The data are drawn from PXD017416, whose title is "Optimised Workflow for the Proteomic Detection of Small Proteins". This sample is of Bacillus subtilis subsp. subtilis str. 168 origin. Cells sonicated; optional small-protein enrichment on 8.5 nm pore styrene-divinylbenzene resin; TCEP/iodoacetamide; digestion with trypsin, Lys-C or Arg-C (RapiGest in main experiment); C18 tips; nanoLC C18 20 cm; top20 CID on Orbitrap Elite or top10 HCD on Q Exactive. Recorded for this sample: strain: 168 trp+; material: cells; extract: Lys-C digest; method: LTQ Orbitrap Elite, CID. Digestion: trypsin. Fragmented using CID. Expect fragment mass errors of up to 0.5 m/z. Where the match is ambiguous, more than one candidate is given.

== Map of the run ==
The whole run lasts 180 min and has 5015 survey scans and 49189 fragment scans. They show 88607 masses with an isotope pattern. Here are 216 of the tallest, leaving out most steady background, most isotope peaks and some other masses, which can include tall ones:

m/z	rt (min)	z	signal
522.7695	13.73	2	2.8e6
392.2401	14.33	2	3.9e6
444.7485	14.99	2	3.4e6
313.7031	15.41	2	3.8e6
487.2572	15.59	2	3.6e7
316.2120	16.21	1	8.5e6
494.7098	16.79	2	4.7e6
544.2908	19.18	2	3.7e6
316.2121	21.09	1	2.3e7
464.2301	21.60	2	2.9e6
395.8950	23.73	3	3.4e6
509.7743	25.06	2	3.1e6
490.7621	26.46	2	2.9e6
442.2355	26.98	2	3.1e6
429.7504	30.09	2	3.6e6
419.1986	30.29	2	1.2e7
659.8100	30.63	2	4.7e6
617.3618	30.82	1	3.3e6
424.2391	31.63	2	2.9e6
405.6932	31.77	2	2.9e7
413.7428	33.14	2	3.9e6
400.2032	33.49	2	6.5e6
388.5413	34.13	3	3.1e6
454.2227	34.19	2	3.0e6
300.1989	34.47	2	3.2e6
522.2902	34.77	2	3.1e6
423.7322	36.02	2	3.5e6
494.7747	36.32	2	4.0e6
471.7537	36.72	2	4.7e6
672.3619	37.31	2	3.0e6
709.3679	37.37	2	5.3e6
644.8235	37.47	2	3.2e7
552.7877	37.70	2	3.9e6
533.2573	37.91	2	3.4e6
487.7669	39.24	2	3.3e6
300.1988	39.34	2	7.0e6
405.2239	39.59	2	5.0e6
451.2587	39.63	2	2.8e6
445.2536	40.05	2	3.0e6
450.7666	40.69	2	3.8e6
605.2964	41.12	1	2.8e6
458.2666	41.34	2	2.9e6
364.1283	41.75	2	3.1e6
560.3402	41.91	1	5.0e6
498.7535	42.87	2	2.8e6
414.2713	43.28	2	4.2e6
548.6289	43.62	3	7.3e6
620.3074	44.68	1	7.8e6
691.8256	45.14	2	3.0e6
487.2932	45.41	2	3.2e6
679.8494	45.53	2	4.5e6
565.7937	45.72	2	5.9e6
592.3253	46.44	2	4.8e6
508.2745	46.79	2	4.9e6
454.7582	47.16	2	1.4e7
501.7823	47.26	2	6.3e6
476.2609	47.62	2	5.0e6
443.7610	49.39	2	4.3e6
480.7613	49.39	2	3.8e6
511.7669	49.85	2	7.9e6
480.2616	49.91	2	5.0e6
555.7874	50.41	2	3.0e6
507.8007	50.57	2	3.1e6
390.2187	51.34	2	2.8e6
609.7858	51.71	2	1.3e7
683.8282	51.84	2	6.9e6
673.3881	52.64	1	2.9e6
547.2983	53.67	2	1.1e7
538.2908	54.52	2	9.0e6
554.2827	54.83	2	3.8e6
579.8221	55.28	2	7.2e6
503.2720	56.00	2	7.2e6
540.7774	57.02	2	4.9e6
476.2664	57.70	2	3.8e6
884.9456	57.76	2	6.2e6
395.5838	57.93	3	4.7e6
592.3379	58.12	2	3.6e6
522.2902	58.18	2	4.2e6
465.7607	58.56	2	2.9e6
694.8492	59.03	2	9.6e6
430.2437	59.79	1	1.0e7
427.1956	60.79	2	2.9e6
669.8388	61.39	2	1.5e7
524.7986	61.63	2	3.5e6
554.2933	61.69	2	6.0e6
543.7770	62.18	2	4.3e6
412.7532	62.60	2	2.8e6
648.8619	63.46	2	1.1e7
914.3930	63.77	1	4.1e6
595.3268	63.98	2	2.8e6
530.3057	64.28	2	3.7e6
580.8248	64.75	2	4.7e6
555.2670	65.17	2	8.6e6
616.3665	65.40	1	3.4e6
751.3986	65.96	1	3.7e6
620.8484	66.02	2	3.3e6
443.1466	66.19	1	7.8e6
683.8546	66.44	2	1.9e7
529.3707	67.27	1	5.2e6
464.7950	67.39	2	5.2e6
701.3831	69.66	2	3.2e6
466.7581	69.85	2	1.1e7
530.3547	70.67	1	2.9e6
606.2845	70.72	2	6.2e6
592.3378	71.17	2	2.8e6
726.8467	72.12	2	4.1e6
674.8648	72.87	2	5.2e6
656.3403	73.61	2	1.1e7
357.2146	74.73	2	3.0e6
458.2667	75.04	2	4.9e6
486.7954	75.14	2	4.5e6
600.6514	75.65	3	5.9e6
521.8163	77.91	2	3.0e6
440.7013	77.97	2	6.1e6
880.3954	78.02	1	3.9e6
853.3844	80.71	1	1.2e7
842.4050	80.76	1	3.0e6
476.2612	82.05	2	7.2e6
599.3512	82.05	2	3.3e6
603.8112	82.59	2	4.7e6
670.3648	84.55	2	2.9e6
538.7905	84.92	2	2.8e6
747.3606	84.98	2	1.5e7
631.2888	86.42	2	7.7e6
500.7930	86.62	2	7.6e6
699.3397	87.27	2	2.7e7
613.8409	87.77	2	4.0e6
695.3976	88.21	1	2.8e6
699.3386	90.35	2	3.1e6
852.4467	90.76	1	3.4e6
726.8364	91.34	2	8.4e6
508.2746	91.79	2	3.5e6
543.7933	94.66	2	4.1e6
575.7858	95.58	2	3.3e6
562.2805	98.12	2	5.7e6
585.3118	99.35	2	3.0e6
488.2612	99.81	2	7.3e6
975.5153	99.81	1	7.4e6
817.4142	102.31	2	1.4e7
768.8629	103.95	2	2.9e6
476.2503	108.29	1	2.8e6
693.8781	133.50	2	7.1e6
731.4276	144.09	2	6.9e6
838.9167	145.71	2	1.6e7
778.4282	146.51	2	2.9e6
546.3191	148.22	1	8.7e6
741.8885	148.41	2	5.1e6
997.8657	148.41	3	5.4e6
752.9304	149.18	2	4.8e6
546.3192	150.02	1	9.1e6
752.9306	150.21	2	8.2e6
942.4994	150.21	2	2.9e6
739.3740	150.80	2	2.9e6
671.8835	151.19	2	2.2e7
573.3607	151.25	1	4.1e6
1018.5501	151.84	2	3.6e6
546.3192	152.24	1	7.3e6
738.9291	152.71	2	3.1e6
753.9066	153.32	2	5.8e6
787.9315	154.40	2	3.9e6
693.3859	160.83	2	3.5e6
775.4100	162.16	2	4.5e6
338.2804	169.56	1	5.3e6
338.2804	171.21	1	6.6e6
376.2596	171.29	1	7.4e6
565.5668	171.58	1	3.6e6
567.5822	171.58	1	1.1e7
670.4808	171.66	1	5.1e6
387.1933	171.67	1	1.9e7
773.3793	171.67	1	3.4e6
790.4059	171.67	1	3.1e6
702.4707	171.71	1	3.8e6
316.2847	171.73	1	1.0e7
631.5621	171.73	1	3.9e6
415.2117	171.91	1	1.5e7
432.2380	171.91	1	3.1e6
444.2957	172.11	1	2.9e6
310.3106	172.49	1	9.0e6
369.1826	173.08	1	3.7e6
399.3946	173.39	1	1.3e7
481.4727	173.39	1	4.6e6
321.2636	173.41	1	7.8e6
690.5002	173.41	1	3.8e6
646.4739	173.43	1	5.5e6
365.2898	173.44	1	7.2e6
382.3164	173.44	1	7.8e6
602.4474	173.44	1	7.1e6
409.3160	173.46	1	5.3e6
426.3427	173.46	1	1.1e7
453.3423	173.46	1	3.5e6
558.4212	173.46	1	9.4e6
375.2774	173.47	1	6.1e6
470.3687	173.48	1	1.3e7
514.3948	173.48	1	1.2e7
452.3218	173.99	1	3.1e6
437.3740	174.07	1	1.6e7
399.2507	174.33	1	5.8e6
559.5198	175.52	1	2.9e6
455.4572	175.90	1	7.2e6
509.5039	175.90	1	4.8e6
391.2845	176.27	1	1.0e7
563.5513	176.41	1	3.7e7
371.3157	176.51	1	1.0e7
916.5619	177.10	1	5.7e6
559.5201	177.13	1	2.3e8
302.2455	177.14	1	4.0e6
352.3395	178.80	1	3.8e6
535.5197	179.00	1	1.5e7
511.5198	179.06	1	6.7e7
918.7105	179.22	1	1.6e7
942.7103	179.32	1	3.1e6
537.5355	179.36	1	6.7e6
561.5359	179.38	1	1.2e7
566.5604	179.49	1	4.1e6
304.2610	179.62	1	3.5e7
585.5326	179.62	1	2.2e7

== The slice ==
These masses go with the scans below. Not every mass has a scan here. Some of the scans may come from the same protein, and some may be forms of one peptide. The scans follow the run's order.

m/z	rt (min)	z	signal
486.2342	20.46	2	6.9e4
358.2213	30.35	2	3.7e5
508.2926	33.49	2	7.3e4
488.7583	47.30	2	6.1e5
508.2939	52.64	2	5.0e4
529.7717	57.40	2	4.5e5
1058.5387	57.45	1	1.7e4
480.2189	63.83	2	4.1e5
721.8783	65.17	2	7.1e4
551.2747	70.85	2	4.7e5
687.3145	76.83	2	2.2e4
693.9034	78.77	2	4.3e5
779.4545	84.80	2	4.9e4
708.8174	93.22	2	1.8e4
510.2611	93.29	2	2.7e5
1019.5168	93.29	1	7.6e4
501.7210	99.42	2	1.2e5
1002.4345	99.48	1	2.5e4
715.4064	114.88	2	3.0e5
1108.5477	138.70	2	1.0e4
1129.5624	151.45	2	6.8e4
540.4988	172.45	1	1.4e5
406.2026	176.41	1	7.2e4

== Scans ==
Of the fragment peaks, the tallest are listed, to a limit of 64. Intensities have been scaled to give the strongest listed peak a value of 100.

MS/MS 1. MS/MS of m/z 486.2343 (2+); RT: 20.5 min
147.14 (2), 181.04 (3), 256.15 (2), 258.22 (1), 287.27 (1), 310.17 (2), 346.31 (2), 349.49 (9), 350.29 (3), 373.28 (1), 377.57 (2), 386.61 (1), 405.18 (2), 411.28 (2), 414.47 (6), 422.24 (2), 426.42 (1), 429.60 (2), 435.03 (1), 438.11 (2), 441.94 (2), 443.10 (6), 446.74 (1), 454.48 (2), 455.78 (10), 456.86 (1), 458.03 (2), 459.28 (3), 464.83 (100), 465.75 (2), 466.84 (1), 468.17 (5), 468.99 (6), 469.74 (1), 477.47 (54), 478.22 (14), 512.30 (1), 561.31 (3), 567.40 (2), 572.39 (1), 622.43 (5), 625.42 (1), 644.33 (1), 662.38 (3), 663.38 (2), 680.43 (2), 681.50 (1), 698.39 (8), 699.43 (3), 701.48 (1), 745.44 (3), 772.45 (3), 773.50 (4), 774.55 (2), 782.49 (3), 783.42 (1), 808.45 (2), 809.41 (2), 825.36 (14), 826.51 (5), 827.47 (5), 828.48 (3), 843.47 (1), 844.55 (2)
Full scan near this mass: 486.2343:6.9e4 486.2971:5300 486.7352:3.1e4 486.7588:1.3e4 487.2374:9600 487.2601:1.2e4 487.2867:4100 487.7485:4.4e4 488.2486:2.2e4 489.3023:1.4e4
Shortlist:
- [+43.0058]-TEMRTYK, 85%
Protein: Iron(3+)-hydroxamate-binding protein YxeB (yxeB, P54941)
Ion assignments: 567.40 [y_4+], 698.39 [y_5+ +M], 349.49 [y_5++], 561.31 [b_4+], 662.38 [b_5+ +T], 825.36 [b_6+ +Y], 680.43 [y_5-H2O+], 808.45 [b_6-NH3+], 477.47 [precursor-H2O++], 681.50 [y_5-H2O+ 13C], 699.43 [y_5+ 13C], 826.51 [b_6+ 13C]

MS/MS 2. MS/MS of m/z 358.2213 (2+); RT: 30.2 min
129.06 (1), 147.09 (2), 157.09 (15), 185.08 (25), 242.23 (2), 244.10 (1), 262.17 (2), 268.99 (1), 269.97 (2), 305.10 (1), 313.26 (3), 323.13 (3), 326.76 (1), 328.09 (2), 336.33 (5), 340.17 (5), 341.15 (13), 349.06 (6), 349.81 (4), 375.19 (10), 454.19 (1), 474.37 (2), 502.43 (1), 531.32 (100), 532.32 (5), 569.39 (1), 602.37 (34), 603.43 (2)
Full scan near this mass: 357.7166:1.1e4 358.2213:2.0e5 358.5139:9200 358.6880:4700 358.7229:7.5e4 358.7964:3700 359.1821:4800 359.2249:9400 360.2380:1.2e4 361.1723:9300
Shortlist:
- IAGVIDK, 99%
Protein: Iron(3+)-hydroxamate-binding protein YxeB (yxeB, P54941)
Ion assignments: 262.17 [y_2+ +DK], 375.19 [y_3+ +I], 474.37 [y_4+ +V], 531.32 [y_5+ +G], 602.37 [y_6+ +A], 185.08 [b_2+ +IA], 242.23 [b_3+ +G], 341.15 [b_4+ +V], 323.13 [b_4-H2O+], 157.09 [a_2+], 313.26 [a_4+], 532.32 [y_5+ 13C], 603.43 [y_6+ 13C]

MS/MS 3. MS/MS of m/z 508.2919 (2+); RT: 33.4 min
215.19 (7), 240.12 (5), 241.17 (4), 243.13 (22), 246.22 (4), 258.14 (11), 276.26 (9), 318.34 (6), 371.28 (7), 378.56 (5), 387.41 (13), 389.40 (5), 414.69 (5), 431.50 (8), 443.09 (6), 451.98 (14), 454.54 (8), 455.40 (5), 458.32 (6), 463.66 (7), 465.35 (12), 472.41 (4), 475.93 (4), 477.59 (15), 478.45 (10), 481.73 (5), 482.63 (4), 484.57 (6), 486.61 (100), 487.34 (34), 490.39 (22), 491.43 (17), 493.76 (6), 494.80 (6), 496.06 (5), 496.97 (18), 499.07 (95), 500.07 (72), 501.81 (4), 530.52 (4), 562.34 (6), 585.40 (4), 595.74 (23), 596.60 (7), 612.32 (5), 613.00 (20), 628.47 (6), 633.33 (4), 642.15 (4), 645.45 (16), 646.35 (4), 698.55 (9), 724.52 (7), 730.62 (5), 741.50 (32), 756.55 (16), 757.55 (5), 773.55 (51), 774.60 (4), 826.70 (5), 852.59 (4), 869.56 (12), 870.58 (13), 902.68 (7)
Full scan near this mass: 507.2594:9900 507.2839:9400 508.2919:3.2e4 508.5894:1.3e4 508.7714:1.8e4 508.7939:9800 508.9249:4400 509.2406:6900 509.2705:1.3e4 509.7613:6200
Shortlist:
- IEQDVIK[+43.0058]K, 85%
Protein: Iron(3+)-hydroxamate-binding protein YxeB (yxeB, P54941)
Ion assignments: 318.34 [y_2+ +K[+43.0058]K], 431.50 [y_3+ +I], 530.52 [y_4+ +V], 645.45 [y_5+ +D], 773.55 [y_6+ +Q], 387.41 [y_6++], 902.68 [y_7+ +E], 451.98 [y_7++], 243.13 [b_2+ +IE], 371.28 [b_3+ +Q], 585.40 [b_5+ +DV], 698.55 [b_6+ +I], 869.56 [b_7+ +K[+43.0058]], 628.47 [y_5-NH3+], 756.55 [y_6-NH3+], 852.59 [b_7-NH3+], 215.19 [a_2+], 499.07 [precursor-H2O++], 646.35 [y_5+ 13C], 757.55 [y_6-NH3+ 13C], 774.60 [y_6+ 13C]

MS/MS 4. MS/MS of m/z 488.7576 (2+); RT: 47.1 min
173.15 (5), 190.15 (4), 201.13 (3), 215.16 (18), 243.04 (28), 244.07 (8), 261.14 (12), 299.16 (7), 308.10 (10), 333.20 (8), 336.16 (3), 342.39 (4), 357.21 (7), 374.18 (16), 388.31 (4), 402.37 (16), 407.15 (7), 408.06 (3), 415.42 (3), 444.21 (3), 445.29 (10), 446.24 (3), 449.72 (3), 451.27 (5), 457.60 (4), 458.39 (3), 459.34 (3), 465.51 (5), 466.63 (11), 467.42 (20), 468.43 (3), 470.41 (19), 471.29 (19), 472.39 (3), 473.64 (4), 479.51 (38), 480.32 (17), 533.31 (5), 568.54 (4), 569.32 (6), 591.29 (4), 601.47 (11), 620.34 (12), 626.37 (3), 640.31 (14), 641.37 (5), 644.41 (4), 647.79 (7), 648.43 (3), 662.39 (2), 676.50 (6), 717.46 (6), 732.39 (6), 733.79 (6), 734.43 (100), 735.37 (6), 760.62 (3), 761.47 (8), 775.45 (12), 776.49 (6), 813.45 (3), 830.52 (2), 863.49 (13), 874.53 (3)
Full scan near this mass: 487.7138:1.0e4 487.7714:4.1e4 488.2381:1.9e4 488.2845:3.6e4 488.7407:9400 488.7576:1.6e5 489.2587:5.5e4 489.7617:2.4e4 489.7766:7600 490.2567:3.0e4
Shortlist:
- LENSSIWK, 99%
Protein: Iron(3+)-hydroxamate-binding protein YxeB (yxeB, P54941)
Ion assignments: 333.20 [y_2+ +WK], 533.31 [y_4+ +SI], 620.34 [y_5+ +S], 734.43 [y_6+ +N], 863.49 [y_7+ +E], 243.04 [b_2+ +LE], 357.21 [b_3+ +N], 444.21 [b_4+ +S], 644.41 [b_6+ +SI], 830.52 [b_7+ +W], 717.46 [y_6-NH3+], 626.37 [b_6-H2O+], 813.45 [b_7-NH3+], 215.16 [a_2+], 479.51 [precursor-H2O++], 735.37 [y_6+ 13C]

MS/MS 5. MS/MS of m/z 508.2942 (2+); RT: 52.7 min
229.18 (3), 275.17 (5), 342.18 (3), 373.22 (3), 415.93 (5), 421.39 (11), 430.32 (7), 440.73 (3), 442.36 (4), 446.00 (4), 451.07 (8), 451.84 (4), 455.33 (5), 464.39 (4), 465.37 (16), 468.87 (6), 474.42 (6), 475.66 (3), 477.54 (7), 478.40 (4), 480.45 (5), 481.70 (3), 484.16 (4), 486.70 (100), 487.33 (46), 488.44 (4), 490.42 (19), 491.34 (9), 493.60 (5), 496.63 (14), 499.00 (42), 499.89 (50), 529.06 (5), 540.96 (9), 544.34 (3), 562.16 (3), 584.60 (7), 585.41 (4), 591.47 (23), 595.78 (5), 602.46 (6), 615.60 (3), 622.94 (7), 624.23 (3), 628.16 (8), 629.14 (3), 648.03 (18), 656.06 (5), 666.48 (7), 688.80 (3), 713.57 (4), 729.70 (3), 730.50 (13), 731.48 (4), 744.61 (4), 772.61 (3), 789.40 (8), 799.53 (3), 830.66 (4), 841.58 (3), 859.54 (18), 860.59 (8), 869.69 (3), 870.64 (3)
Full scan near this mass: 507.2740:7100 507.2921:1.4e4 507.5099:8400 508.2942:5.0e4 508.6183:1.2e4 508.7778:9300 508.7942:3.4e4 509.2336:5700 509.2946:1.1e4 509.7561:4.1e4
Shortlist:
- [+43.0058]-IEQDVIKK, 90%
Protein: Iron(3+)-hydroxamate-binding protein YxeB (yxeB, P54941)
Ion assignments: 275.17 [y_2+ +KK], 487.33 [y_4+ +VI], 602.46 [y_5+ +D], 730.50 [y_6+ +Q], 859.54 [y_7+ +E], 421.39 [y_7-H2O++], 499.00 [precursor-H2O++], 488.44 [y_4+ 13C], 731.48 [y_6+ 13C], 860.59 [y_7+ 13C]

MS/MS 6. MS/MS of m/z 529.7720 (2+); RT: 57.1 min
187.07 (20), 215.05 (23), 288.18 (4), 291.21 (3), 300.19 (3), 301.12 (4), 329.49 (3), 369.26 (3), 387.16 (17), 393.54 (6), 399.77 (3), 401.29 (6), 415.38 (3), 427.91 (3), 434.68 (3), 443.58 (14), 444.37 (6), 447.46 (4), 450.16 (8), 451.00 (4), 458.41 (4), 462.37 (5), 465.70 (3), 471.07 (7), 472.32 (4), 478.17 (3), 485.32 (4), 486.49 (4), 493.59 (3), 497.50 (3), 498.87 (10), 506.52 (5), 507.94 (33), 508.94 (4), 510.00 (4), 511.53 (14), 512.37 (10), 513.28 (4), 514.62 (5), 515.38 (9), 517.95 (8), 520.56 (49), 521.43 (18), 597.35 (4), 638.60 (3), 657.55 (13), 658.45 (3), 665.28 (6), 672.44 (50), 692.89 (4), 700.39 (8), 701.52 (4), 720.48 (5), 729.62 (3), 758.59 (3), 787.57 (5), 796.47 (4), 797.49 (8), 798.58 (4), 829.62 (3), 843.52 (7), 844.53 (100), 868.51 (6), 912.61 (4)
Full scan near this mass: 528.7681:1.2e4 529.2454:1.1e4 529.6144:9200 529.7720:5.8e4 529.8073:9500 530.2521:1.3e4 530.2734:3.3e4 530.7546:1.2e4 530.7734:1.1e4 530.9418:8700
Shortlist:
- DVGDPISVEK, 99%
Protein: Iron(3+)-hydroxamate-binding protein YxeB (yxeB, P54941)
Ion assignments: 462.37 [y_4+], 672.44 [y_6+ +PI], 787.57 [y_7+ +D], 844.53 [y_8+ +G], 215.05 [b_2+ +DV], 387.16 [b_4+ +GD], 597.35 [b_6+ +PI], 369.26 [b_4-H2O+], 187.07 [a_2+], 520.56 [precursor-H2O++]

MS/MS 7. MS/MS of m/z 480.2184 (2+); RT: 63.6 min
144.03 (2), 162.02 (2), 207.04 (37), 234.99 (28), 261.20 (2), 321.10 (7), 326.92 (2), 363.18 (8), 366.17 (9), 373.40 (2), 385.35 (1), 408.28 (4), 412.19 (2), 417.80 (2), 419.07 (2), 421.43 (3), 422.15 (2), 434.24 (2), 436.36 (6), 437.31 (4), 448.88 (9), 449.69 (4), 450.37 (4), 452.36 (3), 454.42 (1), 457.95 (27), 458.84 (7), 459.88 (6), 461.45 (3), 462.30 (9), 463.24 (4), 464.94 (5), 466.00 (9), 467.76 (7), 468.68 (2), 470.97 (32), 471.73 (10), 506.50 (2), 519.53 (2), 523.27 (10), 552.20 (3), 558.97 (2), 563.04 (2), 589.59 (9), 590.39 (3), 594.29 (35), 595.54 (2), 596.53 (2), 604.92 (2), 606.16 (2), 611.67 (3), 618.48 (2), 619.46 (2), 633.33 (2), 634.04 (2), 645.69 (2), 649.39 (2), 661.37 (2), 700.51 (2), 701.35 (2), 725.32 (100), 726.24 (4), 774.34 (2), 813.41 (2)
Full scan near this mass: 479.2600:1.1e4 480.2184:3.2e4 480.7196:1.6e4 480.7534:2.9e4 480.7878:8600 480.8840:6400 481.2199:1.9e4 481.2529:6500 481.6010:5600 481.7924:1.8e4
Shortlist:
- SFMADFNK, 99%
Protein: Iron(3+)-hydroxamate-binding protein YxeB (yxeB, P54941)
Ion assignments: 408.28 [y_3+ +FNK], 523.27 [y_4+ +D], 594.29 [y_5+ +A], 725.32 [y_6+ +M], 363.18 [y_6++], 234.99 [b_2+ +SF], 366.17 [b_3+ +M], 552.20 [b_5+ +AD], 813.41 [b_7+ +FN], 207.04 [a_2+], 470.97 [precursor-H2O++], 726.24 [y_6+ 13C]

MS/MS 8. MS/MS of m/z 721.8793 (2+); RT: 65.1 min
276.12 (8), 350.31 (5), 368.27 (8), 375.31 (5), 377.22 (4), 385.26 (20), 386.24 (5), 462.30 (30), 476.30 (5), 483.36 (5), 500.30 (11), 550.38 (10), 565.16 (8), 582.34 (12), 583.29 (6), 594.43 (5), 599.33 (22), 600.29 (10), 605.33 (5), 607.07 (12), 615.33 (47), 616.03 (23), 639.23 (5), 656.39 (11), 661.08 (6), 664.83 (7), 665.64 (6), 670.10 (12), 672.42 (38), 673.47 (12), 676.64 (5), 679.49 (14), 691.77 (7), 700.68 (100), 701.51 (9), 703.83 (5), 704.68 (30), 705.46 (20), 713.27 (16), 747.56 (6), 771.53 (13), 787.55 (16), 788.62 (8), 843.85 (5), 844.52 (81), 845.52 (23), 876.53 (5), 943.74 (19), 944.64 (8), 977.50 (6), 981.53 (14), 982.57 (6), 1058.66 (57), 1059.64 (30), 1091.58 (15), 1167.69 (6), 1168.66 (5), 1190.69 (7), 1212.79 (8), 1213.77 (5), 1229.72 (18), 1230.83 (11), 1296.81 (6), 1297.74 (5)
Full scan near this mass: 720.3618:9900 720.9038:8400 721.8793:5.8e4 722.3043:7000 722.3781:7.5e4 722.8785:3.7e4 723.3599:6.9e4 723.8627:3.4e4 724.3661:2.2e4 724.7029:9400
Shortlist: not identified

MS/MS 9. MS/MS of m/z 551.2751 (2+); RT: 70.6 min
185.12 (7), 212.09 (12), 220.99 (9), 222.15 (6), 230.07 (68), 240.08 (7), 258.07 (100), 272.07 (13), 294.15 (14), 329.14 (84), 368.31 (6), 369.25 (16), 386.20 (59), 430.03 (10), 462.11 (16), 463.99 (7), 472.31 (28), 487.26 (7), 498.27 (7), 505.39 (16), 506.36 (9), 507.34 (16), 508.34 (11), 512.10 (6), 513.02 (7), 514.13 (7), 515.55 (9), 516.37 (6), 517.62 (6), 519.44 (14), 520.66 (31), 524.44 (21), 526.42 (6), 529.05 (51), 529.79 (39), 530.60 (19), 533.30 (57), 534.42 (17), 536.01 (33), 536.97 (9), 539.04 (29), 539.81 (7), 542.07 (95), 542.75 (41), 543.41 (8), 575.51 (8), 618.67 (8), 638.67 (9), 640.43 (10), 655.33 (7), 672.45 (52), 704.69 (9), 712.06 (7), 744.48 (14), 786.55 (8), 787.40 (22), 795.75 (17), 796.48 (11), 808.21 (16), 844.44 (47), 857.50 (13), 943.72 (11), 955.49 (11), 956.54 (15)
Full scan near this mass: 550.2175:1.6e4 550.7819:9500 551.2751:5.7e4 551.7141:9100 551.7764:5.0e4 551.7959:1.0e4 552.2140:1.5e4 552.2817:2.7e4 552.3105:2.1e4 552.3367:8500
Relative to scan 6, the neutral mass is about 43.01 Da heavier. Recurring here: scan 6's y_4+, y_6+, y_7+ and y_8+. Moved by the same mass: scan 6's b_2+ to 258.07, b_4+ to 430.03, b_6+ to 640.43.
Shortlist:
- [+43.0058]-DVGDPISVEK, 65%
Protein: Iron(3+)-hydroxamate-binding protein YxeB (yxeB, P54941), if the peptide is right
Ion assignments: 462.11 [y_4+], 672.45 [y_6+ +PI], 787.40 [y_7+ +D], 844.44 [y_8+ +G], 472.31 [y_9++ +V], 258.07 [b_2+ +[+43.0058]-DV], 430.03 [b_4+ +GD], 640.43 [b_6+ +PI], 955.49 [b_9+ +SVE], 655.33 [y_6-NH3+], 240.08 [b_2-H2O+], 230.07 [a_2+], 542.07 [precursor-H2O++]

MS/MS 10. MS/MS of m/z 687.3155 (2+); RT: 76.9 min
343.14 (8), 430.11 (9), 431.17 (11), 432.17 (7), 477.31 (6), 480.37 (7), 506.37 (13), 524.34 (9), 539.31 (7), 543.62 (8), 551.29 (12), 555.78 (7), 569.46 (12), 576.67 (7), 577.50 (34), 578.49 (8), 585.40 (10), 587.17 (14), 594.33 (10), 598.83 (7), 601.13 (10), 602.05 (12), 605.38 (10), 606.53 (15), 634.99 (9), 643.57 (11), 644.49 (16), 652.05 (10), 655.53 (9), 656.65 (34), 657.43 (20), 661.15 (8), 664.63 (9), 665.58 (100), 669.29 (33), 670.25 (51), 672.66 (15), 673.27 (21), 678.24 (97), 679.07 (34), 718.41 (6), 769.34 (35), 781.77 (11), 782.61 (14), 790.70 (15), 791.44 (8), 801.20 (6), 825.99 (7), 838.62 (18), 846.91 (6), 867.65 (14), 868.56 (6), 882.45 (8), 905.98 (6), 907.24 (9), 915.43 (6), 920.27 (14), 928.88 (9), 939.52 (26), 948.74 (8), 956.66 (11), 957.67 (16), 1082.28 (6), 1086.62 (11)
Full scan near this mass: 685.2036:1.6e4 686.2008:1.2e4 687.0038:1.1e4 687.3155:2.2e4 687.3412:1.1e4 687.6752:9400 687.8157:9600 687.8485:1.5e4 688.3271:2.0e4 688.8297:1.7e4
Shortlist:
- DATFGIYENTDK, 99%
Protein: Iron(3+)-hydroxamate-binding protein YxeB (yxeB, P54941)
Ion assignments: 477.31 [y_4+], 606.53 [y_5+ +E], 769.34 [y_6+ +Y], 882.45 [y_7+ +I], 939.52 [y_8+ +G], 1086.62 [y_9+ +F], 594.33 [y_10++ +T], 605.38 [b_6+], 678.24 [precursor-H2O++]

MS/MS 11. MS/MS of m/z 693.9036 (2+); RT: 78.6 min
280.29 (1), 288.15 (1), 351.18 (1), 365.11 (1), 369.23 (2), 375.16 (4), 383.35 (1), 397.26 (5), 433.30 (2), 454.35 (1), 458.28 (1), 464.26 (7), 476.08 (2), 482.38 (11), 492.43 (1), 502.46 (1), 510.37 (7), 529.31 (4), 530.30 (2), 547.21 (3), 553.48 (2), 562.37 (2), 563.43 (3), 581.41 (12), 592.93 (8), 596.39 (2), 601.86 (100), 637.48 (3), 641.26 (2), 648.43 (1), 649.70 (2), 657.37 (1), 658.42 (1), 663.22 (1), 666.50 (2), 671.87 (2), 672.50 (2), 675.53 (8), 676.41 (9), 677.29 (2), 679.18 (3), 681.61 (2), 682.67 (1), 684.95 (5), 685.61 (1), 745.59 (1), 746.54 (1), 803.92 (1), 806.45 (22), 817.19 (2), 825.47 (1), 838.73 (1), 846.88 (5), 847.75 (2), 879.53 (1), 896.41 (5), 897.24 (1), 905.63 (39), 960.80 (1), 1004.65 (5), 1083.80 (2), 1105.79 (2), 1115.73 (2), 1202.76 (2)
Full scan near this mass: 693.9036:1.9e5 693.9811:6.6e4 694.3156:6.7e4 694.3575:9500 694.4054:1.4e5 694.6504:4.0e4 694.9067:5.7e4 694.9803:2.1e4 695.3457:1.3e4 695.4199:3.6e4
Shortlist:
- IAPTVVIPYNTAK, 99%
Protein: Iron(3+)-hydroxamate-binding protein YxeB (yxeB, P54941)
Ion assignments: 806.45 [y_7+], 905.63 [y_8+ +V], 1004.65 [y_9+ +V], 1105.79 [y_10+ +T], 1202.76 [y_11+ +P], 601.86 [y_11++], 637.48 [y_12++ +A], 482.38 [b_5+], 581.41 [b_6+ +V], 675.53 [y_6-H2O+], 592.93 [y_11-H2O++], 464.26 [b_5-H2O+], 563.43 [b_6-H2O+], 676.41 [y_6-NH3+ or b_7-H2O+], 684.95 [precursor-H2O++]

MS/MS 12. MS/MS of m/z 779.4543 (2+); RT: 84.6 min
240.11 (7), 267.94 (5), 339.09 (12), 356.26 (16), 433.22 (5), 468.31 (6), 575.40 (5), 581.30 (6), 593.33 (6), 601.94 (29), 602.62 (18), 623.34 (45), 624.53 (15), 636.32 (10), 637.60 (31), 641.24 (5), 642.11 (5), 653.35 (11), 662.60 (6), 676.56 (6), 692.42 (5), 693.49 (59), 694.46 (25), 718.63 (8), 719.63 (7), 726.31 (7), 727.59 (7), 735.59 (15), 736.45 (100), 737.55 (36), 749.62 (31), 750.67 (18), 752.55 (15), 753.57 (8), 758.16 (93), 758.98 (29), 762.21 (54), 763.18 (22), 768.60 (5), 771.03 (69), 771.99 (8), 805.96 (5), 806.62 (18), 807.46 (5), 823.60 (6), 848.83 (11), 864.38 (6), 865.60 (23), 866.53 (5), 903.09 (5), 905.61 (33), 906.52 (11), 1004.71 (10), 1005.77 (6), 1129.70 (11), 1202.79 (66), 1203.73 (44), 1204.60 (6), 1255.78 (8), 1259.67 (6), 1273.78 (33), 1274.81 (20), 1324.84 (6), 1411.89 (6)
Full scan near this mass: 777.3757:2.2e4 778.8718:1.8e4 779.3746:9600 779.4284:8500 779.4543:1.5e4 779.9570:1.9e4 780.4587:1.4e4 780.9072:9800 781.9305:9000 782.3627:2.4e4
Shortlist:
- [+43.0058]-KIAPTVVIPYNTAK, 45%
- K[+43.0058]IAPTVVIPYNTAK, 35%
Localization is not certain.
Protein: Iron(3+)-hydroxamate-binding protein YxeB (yxeB, P54941)
Ion assignments, assuming the first: 693.49 [y_6+], 806.62 [y_7+ +I], 905.61 [y_8+ +V], 1004.71 [y_9+ +V], 1202.79 [y_11+ +PT], 601.94 [y_11++], 1273.78 [y_12+ +A], 637.60 [y_12++], 356.26 [b_3+ +[+43.0058]-KIA], 653.35 [b_6+ +PTV], 752.55 [b_7+ +V], 865.60 [b_8+ +I], 1411.89 [b_13+], 676.56 [y_6-NH3+], 1255.78 [y_12-H2O+], 636.32 [b_6-NH3+], 735.59 [b_7-NH3+], 694.46 [y_6+ 13C], 753.57 [b_7+ 13C], 807.46 [y_7+ 13C], 866.53 [b_8+ 13C], 906.52 [y_8+ 13C], 1005.77 [y_9+ 13C], 1203.73 [y_11+ 13C], 1274.81 [y_12+ 13C]

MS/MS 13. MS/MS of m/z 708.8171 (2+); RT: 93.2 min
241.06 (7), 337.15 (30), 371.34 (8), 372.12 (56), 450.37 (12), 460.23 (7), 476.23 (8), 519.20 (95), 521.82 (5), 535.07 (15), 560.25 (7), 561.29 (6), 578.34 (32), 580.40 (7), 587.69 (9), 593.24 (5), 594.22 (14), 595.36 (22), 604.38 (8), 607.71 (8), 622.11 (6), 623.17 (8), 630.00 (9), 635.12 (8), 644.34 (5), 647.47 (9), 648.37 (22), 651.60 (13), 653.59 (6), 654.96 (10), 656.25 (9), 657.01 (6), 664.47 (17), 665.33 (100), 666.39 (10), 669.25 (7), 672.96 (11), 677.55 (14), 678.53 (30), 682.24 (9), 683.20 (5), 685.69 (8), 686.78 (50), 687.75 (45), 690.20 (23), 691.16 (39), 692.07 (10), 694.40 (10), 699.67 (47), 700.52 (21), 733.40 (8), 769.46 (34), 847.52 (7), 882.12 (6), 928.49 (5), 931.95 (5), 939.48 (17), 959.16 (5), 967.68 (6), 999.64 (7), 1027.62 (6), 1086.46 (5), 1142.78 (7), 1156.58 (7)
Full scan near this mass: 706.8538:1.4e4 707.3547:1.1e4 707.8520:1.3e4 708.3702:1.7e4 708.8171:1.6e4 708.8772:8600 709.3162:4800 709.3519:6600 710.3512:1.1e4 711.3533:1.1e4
Shortlist:
- [+43.0058]-DATFGIYENTDK, 35%
Protein: Iron(3+)-hydroxamate-binding protein YxeB (yxeB, P54941), if the peptide is right
Ion assignments: 769.46 [y_6+], 939.48 [y_8+ +GI], 1086.46 [y_9+ +F], 594.22 [y_10++ +T], 630.00 [y_11++ +A], 648.37 [b_6+], 450.37 [a_4+], 535.07 [b_5+ or y_9-H2O++], 699.67 [precursor-H2O++]

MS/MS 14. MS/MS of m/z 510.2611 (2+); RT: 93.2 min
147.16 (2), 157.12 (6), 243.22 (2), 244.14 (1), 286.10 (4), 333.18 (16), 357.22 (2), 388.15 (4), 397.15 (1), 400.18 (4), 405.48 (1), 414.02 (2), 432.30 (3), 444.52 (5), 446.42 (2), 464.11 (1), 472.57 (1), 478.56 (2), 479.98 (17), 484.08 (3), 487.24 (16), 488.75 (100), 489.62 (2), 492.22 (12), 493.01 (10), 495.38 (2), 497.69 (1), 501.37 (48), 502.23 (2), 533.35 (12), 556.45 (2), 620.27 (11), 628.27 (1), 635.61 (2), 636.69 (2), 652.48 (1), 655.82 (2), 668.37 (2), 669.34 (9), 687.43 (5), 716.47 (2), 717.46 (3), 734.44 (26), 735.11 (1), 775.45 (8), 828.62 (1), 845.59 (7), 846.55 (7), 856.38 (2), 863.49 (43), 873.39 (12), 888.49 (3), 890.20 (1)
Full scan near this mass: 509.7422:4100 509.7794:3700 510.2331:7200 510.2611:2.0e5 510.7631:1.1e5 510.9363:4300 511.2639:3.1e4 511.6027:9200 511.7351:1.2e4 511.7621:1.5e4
Compared with scan 4, this peptide measures about 43.01 Da heavier. Recurring here: that scan's y_2+, y_4+, y_5+, y_6+ and y_7+. Moved by the same mass: that scan's b_2+ to 286.10, b_3+ to 400.18, b_4+ to 487.24, b_6+ to 687.43, b_7+ to 873.39.
Shortlist:
- [+43.0058]-LENSSIWK, 85%
Protein: Iron(3+)-hydroxamate-binding protein YxeB (yxeB, P54941)
Ion assignments: 147.16 [y_1+ +K], 333.18 [y_2+ +W], 446.42 [y_3+ +I], 533.35 [y_4+ +S], 620.27 [y_5+ +S], 734.44 [y_6+ +N], 863.49 [y_7+ +E], 432.30 [y_7++], 157.12 [b_1+ +[+43.0058]-L], 286.10 [b_2+ +E], 400.18 [b_3+ +N], 487.24 [b_4+ +S], 687.43 [b_6+ +SI], 873.39 [b_7+ +W], 716.47 [y_6-H2O+], 717.46 [y_6-NH3+], 846.55 [y_7-NH3+], 669.34 [b_6-H2O+], 856.38 [b_7-NH3+], 501.37 [precursor-H2O++]

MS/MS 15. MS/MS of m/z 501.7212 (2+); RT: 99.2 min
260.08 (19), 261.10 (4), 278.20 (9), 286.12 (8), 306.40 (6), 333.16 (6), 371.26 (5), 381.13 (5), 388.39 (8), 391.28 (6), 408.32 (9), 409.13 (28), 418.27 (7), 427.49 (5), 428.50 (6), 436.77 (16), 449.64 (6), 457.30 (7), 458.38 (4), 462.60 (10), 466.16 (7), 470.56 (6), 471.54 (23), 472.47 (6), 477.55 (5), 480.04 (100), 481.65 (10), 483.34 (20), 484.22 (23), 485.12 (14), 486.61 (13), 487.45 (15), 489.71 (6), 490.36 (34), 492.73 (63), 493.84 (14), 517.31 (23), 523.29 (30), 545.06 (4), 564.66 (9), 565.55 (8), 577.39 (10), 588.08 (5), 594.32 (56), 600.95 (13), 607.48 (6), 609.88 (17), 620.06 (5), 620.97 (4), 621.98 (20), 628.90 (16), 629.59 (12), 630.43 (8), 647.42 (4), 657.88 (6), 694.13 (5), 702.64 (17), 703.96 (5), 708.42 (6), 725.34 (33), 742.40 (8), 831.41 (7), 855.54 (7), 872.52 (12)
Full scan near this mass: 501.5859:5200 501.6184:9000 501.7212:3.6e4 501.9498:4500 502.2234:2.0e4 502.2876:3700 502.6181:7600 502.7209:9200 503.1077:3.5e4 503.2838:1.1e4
Compared with scan 7, this peptide measures about 43.01 Da heavier. The peaks in common include that scan's y_3+, y_4+, y_5+ and y_6+. Shifted by that mass: that scan's b_2+ to 278.20, b_3+ to 409.13.
Shortlist:
- [+43.0058]-SFMADFNK, 85%
Protein: Iron(3+)-hydroxamate-binding protein YxeB (yxeB, P54941)
Ion assignments: 408.32 [y_3+ +FNK], 523.29 [y_4+ +D], 594.32 [y_5+ +A], 725.34 [y_6+ +M], 872.52 [y_7+ +F], 436.77 [y_7++], 278.20 [b_2+ +[+43.0058]-SF], 409.13 [b_3+ +M], 742.40 [b_6+ +ADF], 260.08 [b_2-H2O+], 381.13 [a_3+], 492.73 [precursor-H2O++]

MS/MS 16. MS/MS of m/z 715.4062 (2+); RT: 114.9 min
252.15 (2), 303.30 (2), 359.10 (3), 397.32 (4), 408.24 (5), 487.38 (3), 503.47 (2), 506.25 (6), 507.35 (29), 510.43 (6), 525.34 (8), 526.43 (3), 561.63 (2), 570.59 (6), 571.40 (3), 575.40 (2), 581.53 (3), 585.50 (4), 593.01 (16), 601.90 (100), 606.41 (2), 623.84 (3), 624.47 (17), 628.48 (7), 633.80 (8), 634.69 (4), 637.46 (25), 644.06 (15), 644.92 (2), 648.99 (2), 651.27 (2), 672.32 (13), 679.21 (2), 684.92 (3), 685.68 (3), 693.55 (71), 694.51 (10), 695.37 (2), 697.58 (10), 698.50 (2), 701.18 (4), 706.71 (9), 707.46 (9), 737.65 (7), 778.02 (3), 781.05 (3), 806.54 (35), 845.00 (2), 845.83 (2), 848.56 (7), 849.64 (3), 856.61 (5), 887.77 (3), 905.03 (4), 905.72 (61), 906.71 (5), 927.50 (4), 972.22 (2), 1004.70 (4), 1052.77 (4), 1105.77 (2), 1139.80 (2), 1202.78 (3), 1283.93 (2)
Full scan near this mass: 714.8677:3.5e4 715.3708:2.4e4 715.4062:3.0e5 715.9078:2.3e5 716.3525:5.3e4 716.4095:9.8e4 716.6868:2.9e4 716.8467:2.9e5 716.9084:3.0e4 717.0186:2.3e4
Compared with scan 11, this peptide measures about 43.01 Da heavier. The peaks in common include that scan's y_7+, y_8+, y_9+, y_10+, y_11+, y_11++ and y_12++. Shifted by that mass: scan 11's b_5+ to 525.34, b_6+ to 624.47.
Shortlist:
- [+43.0058]-IAPTVVIPYNTAK, 90%
Protein: Iron(3+)-hydroxamate-binding protein YxeB (yxeB, P54941)
Ion assignments: 693.55 [y_6+], 806.54 [y_7+ +I], 905.72 [y_8+ +V], 1004.70 [y_9+ +V], 1105.77 [y_10+ +T], 1202.78 [y_11+ +P], 601.90 [y_11++], 637.46 [y_12++ +A], 525.34 [b_5+], 624.47 [b_6+ +V], 737.65 [b_7+ +I], 1283.93 [b_12+], 593.01 [y_11-H2O++], 408.24 [b_4-H2O+], 507.35 [b_5-H2O+], 606.41 [b_6-H2O+], 706.71 [precursor-H2O++], 526.43 [b_5+ 13C], 694.51 [y_6+ 13C], 906.71 [y_8+ 13C]

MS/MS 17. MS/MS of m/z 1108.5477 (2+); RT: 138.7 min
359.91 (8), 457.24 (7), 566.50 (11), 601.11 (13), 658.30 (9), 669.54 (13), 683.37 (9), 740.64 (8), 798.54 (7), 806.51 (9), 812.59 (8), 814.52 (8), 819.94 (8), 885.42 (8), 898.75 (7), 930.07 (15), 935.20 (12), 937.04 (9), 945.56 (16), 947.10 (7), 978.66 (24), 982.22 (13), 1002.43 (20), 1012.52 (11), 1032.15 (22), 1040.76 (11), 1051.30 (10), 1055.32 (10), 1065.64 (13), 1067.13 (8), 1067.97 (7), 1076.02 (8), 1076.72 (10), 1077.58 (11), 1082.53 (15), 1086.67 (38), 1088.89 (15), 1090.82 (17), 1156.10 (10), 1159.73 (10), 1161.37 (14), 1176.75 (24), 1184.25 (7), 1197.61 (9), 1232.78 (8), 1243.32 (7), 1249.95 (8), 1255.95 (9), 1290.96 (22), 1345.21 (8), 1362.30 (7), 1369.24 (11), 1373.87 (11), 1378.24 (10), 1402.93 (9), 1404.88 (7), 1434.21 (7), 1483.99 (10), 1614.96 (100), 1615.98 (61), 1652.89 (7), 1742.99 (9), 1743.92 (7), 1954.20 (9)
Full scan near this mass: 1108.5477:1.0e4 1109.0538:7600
Shortlist:
- VMELQ[+0.9840]PDLIVVMNEENVDK, 70%
Protein: Iron(3+)-hydroxamate-binding protein YxeB (yxeB, P54941), if the peptide is right
Ion assignments: 978.66 [y_8+], 1077.58 [y_9+ +V], 1176.75 [y_10+ +V], 1402.93 [y_12+ +LI], 1614.96 [y_14+ +PD], 814.52 [b_7+], 1040.76 [b_9+ +LI], 1483.99 [b_13+], 457.24 [y_4-H2O+], 1159.73 [y_10-NH3+], 1615.98 [y_14+ 13C]

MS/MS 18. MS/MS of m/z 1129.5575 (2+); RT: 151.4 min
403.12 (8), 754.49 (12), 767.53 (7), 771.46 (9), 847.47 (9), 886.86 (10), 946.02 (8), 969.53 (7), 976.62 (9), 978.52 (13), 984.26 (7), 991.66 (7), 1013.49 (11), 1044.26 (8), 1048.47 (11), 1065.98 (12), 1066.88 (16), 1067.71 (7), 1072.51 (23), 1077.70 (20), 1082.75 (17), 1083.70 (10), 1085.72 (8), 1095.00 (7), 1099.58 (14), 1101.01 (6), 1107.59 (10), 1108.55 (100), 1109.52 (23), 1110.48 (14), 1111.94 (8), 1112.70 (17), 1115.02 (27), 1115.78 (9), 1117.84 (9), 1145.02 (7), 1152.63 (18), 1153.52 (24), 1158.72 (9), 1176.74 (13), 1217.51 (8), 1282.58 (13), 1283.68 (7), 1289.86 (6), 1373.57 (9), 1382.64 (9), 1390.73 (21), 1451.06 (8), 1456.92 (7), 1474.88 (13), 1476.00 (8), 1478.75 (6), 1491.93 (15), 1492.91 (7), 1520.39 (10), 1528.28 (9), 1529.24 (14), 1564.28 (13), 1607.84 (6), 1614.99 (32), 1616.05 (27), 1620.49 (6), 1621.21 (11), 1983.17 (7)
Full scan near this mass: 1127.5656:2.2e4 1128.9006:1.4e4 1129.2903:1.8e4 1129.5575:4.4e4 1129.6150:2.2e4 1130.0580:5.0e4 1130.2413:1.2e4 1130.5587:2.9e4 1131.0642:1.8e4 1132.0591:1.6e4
Shortlist:
- [+43.0058]-VMELQPDLIVVMNEENVDK, 40%
Protein: Iron(3+)-hydroxamate-binding protein YxeB (yxeB, P54941), if the peptide is right
Ion assignments: 847.47 [y_7+], 978.52 [y_8+ +M], 1077.70 [y_9+ +V], 1176.74 [y_10+ +V], 1289.86 [y_11+ +I], 1614.99 [y_14+ +PDL], 969.53 [b_8+], 1082.75 [b_9+ +I], 1158.72 [y_10-H2O+], 984.26 [y_17-H2O++], 1083.70 [b_9+ 13C], 1616.05 [y_14+ 13C]

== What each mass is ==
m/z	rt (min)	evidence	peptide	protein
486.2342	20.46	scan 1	[+43.0058]-TEMRTYK	yxeB
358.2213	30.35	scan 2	IAGVIDK	yxeB
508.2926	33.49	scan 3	IEQDVIK[+43.0058]K	yxeB
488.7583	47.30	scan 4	LENSSIWK	yxeB
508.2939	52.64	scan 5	[+43.0058]-IEQDVIKK	yxeB
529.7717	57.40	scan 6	DVGDPISVEK	yxeB
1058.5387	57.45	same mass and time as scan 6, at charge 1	DVGDPISVEK	yxeB
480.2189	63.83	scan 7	SFMADFNK	yxeB
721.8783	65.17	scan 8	no label	-
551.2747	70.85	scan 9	[+43.0058]-DVGDPISVEK (uncertain)	yxeB, if the peptide is right
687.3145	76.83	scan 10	DATFGIYENTDK	yxeB
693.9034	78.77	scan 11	IAPTVVIPYNTAK	yxeB
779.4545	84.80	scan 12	[+43.0058]-KIAPTVVIPYNTAK (site uncertain)	yxeB
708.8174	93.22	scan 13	[+43.0058]-DATFGIYENTDK (only a guess)	yxeB, if the peptide is right
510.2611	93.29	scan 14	[+43.0058]-LENSSIWK	yxeB
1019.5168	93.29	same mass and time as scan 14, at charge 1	[+43.0058]-LENSSIWK	yxeB
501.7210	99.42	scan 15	[+43.0058]-SFMADFNK	yxeB
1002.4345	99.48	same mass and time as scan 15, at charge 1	[+43.0058]-SFMADFNK	yxeB
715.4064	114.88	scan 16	[+43.0058]-IAPTVVIPYNTAK	yxeB
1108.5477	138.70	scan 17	VMELQ[+0.9840]PDLIVVMNEENVDK (uncertain)	yxeB, if the peptide is right
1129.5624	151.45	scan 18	[+43.0058]-VMELQPDLIVVMNEENVDK (only a guess)	yxeB, if the peptide is right
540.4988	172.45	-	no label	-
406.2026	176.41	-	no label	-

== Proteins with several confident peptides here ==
- Scans 1, 2, 3, 4, 5, 6, 7, 10, 11, 12, 14, 15 and 16: 9 peptides of Iron(3+)-hydroxamate-binding protein YxeB (yxeB, P54941). These scans cover residues 38-44, 97-106, 128-141, 162-169, 178-196, 225-232 and 268-275 of its 321 residues. Scans 9, 13, 17 and 18 may belong here too.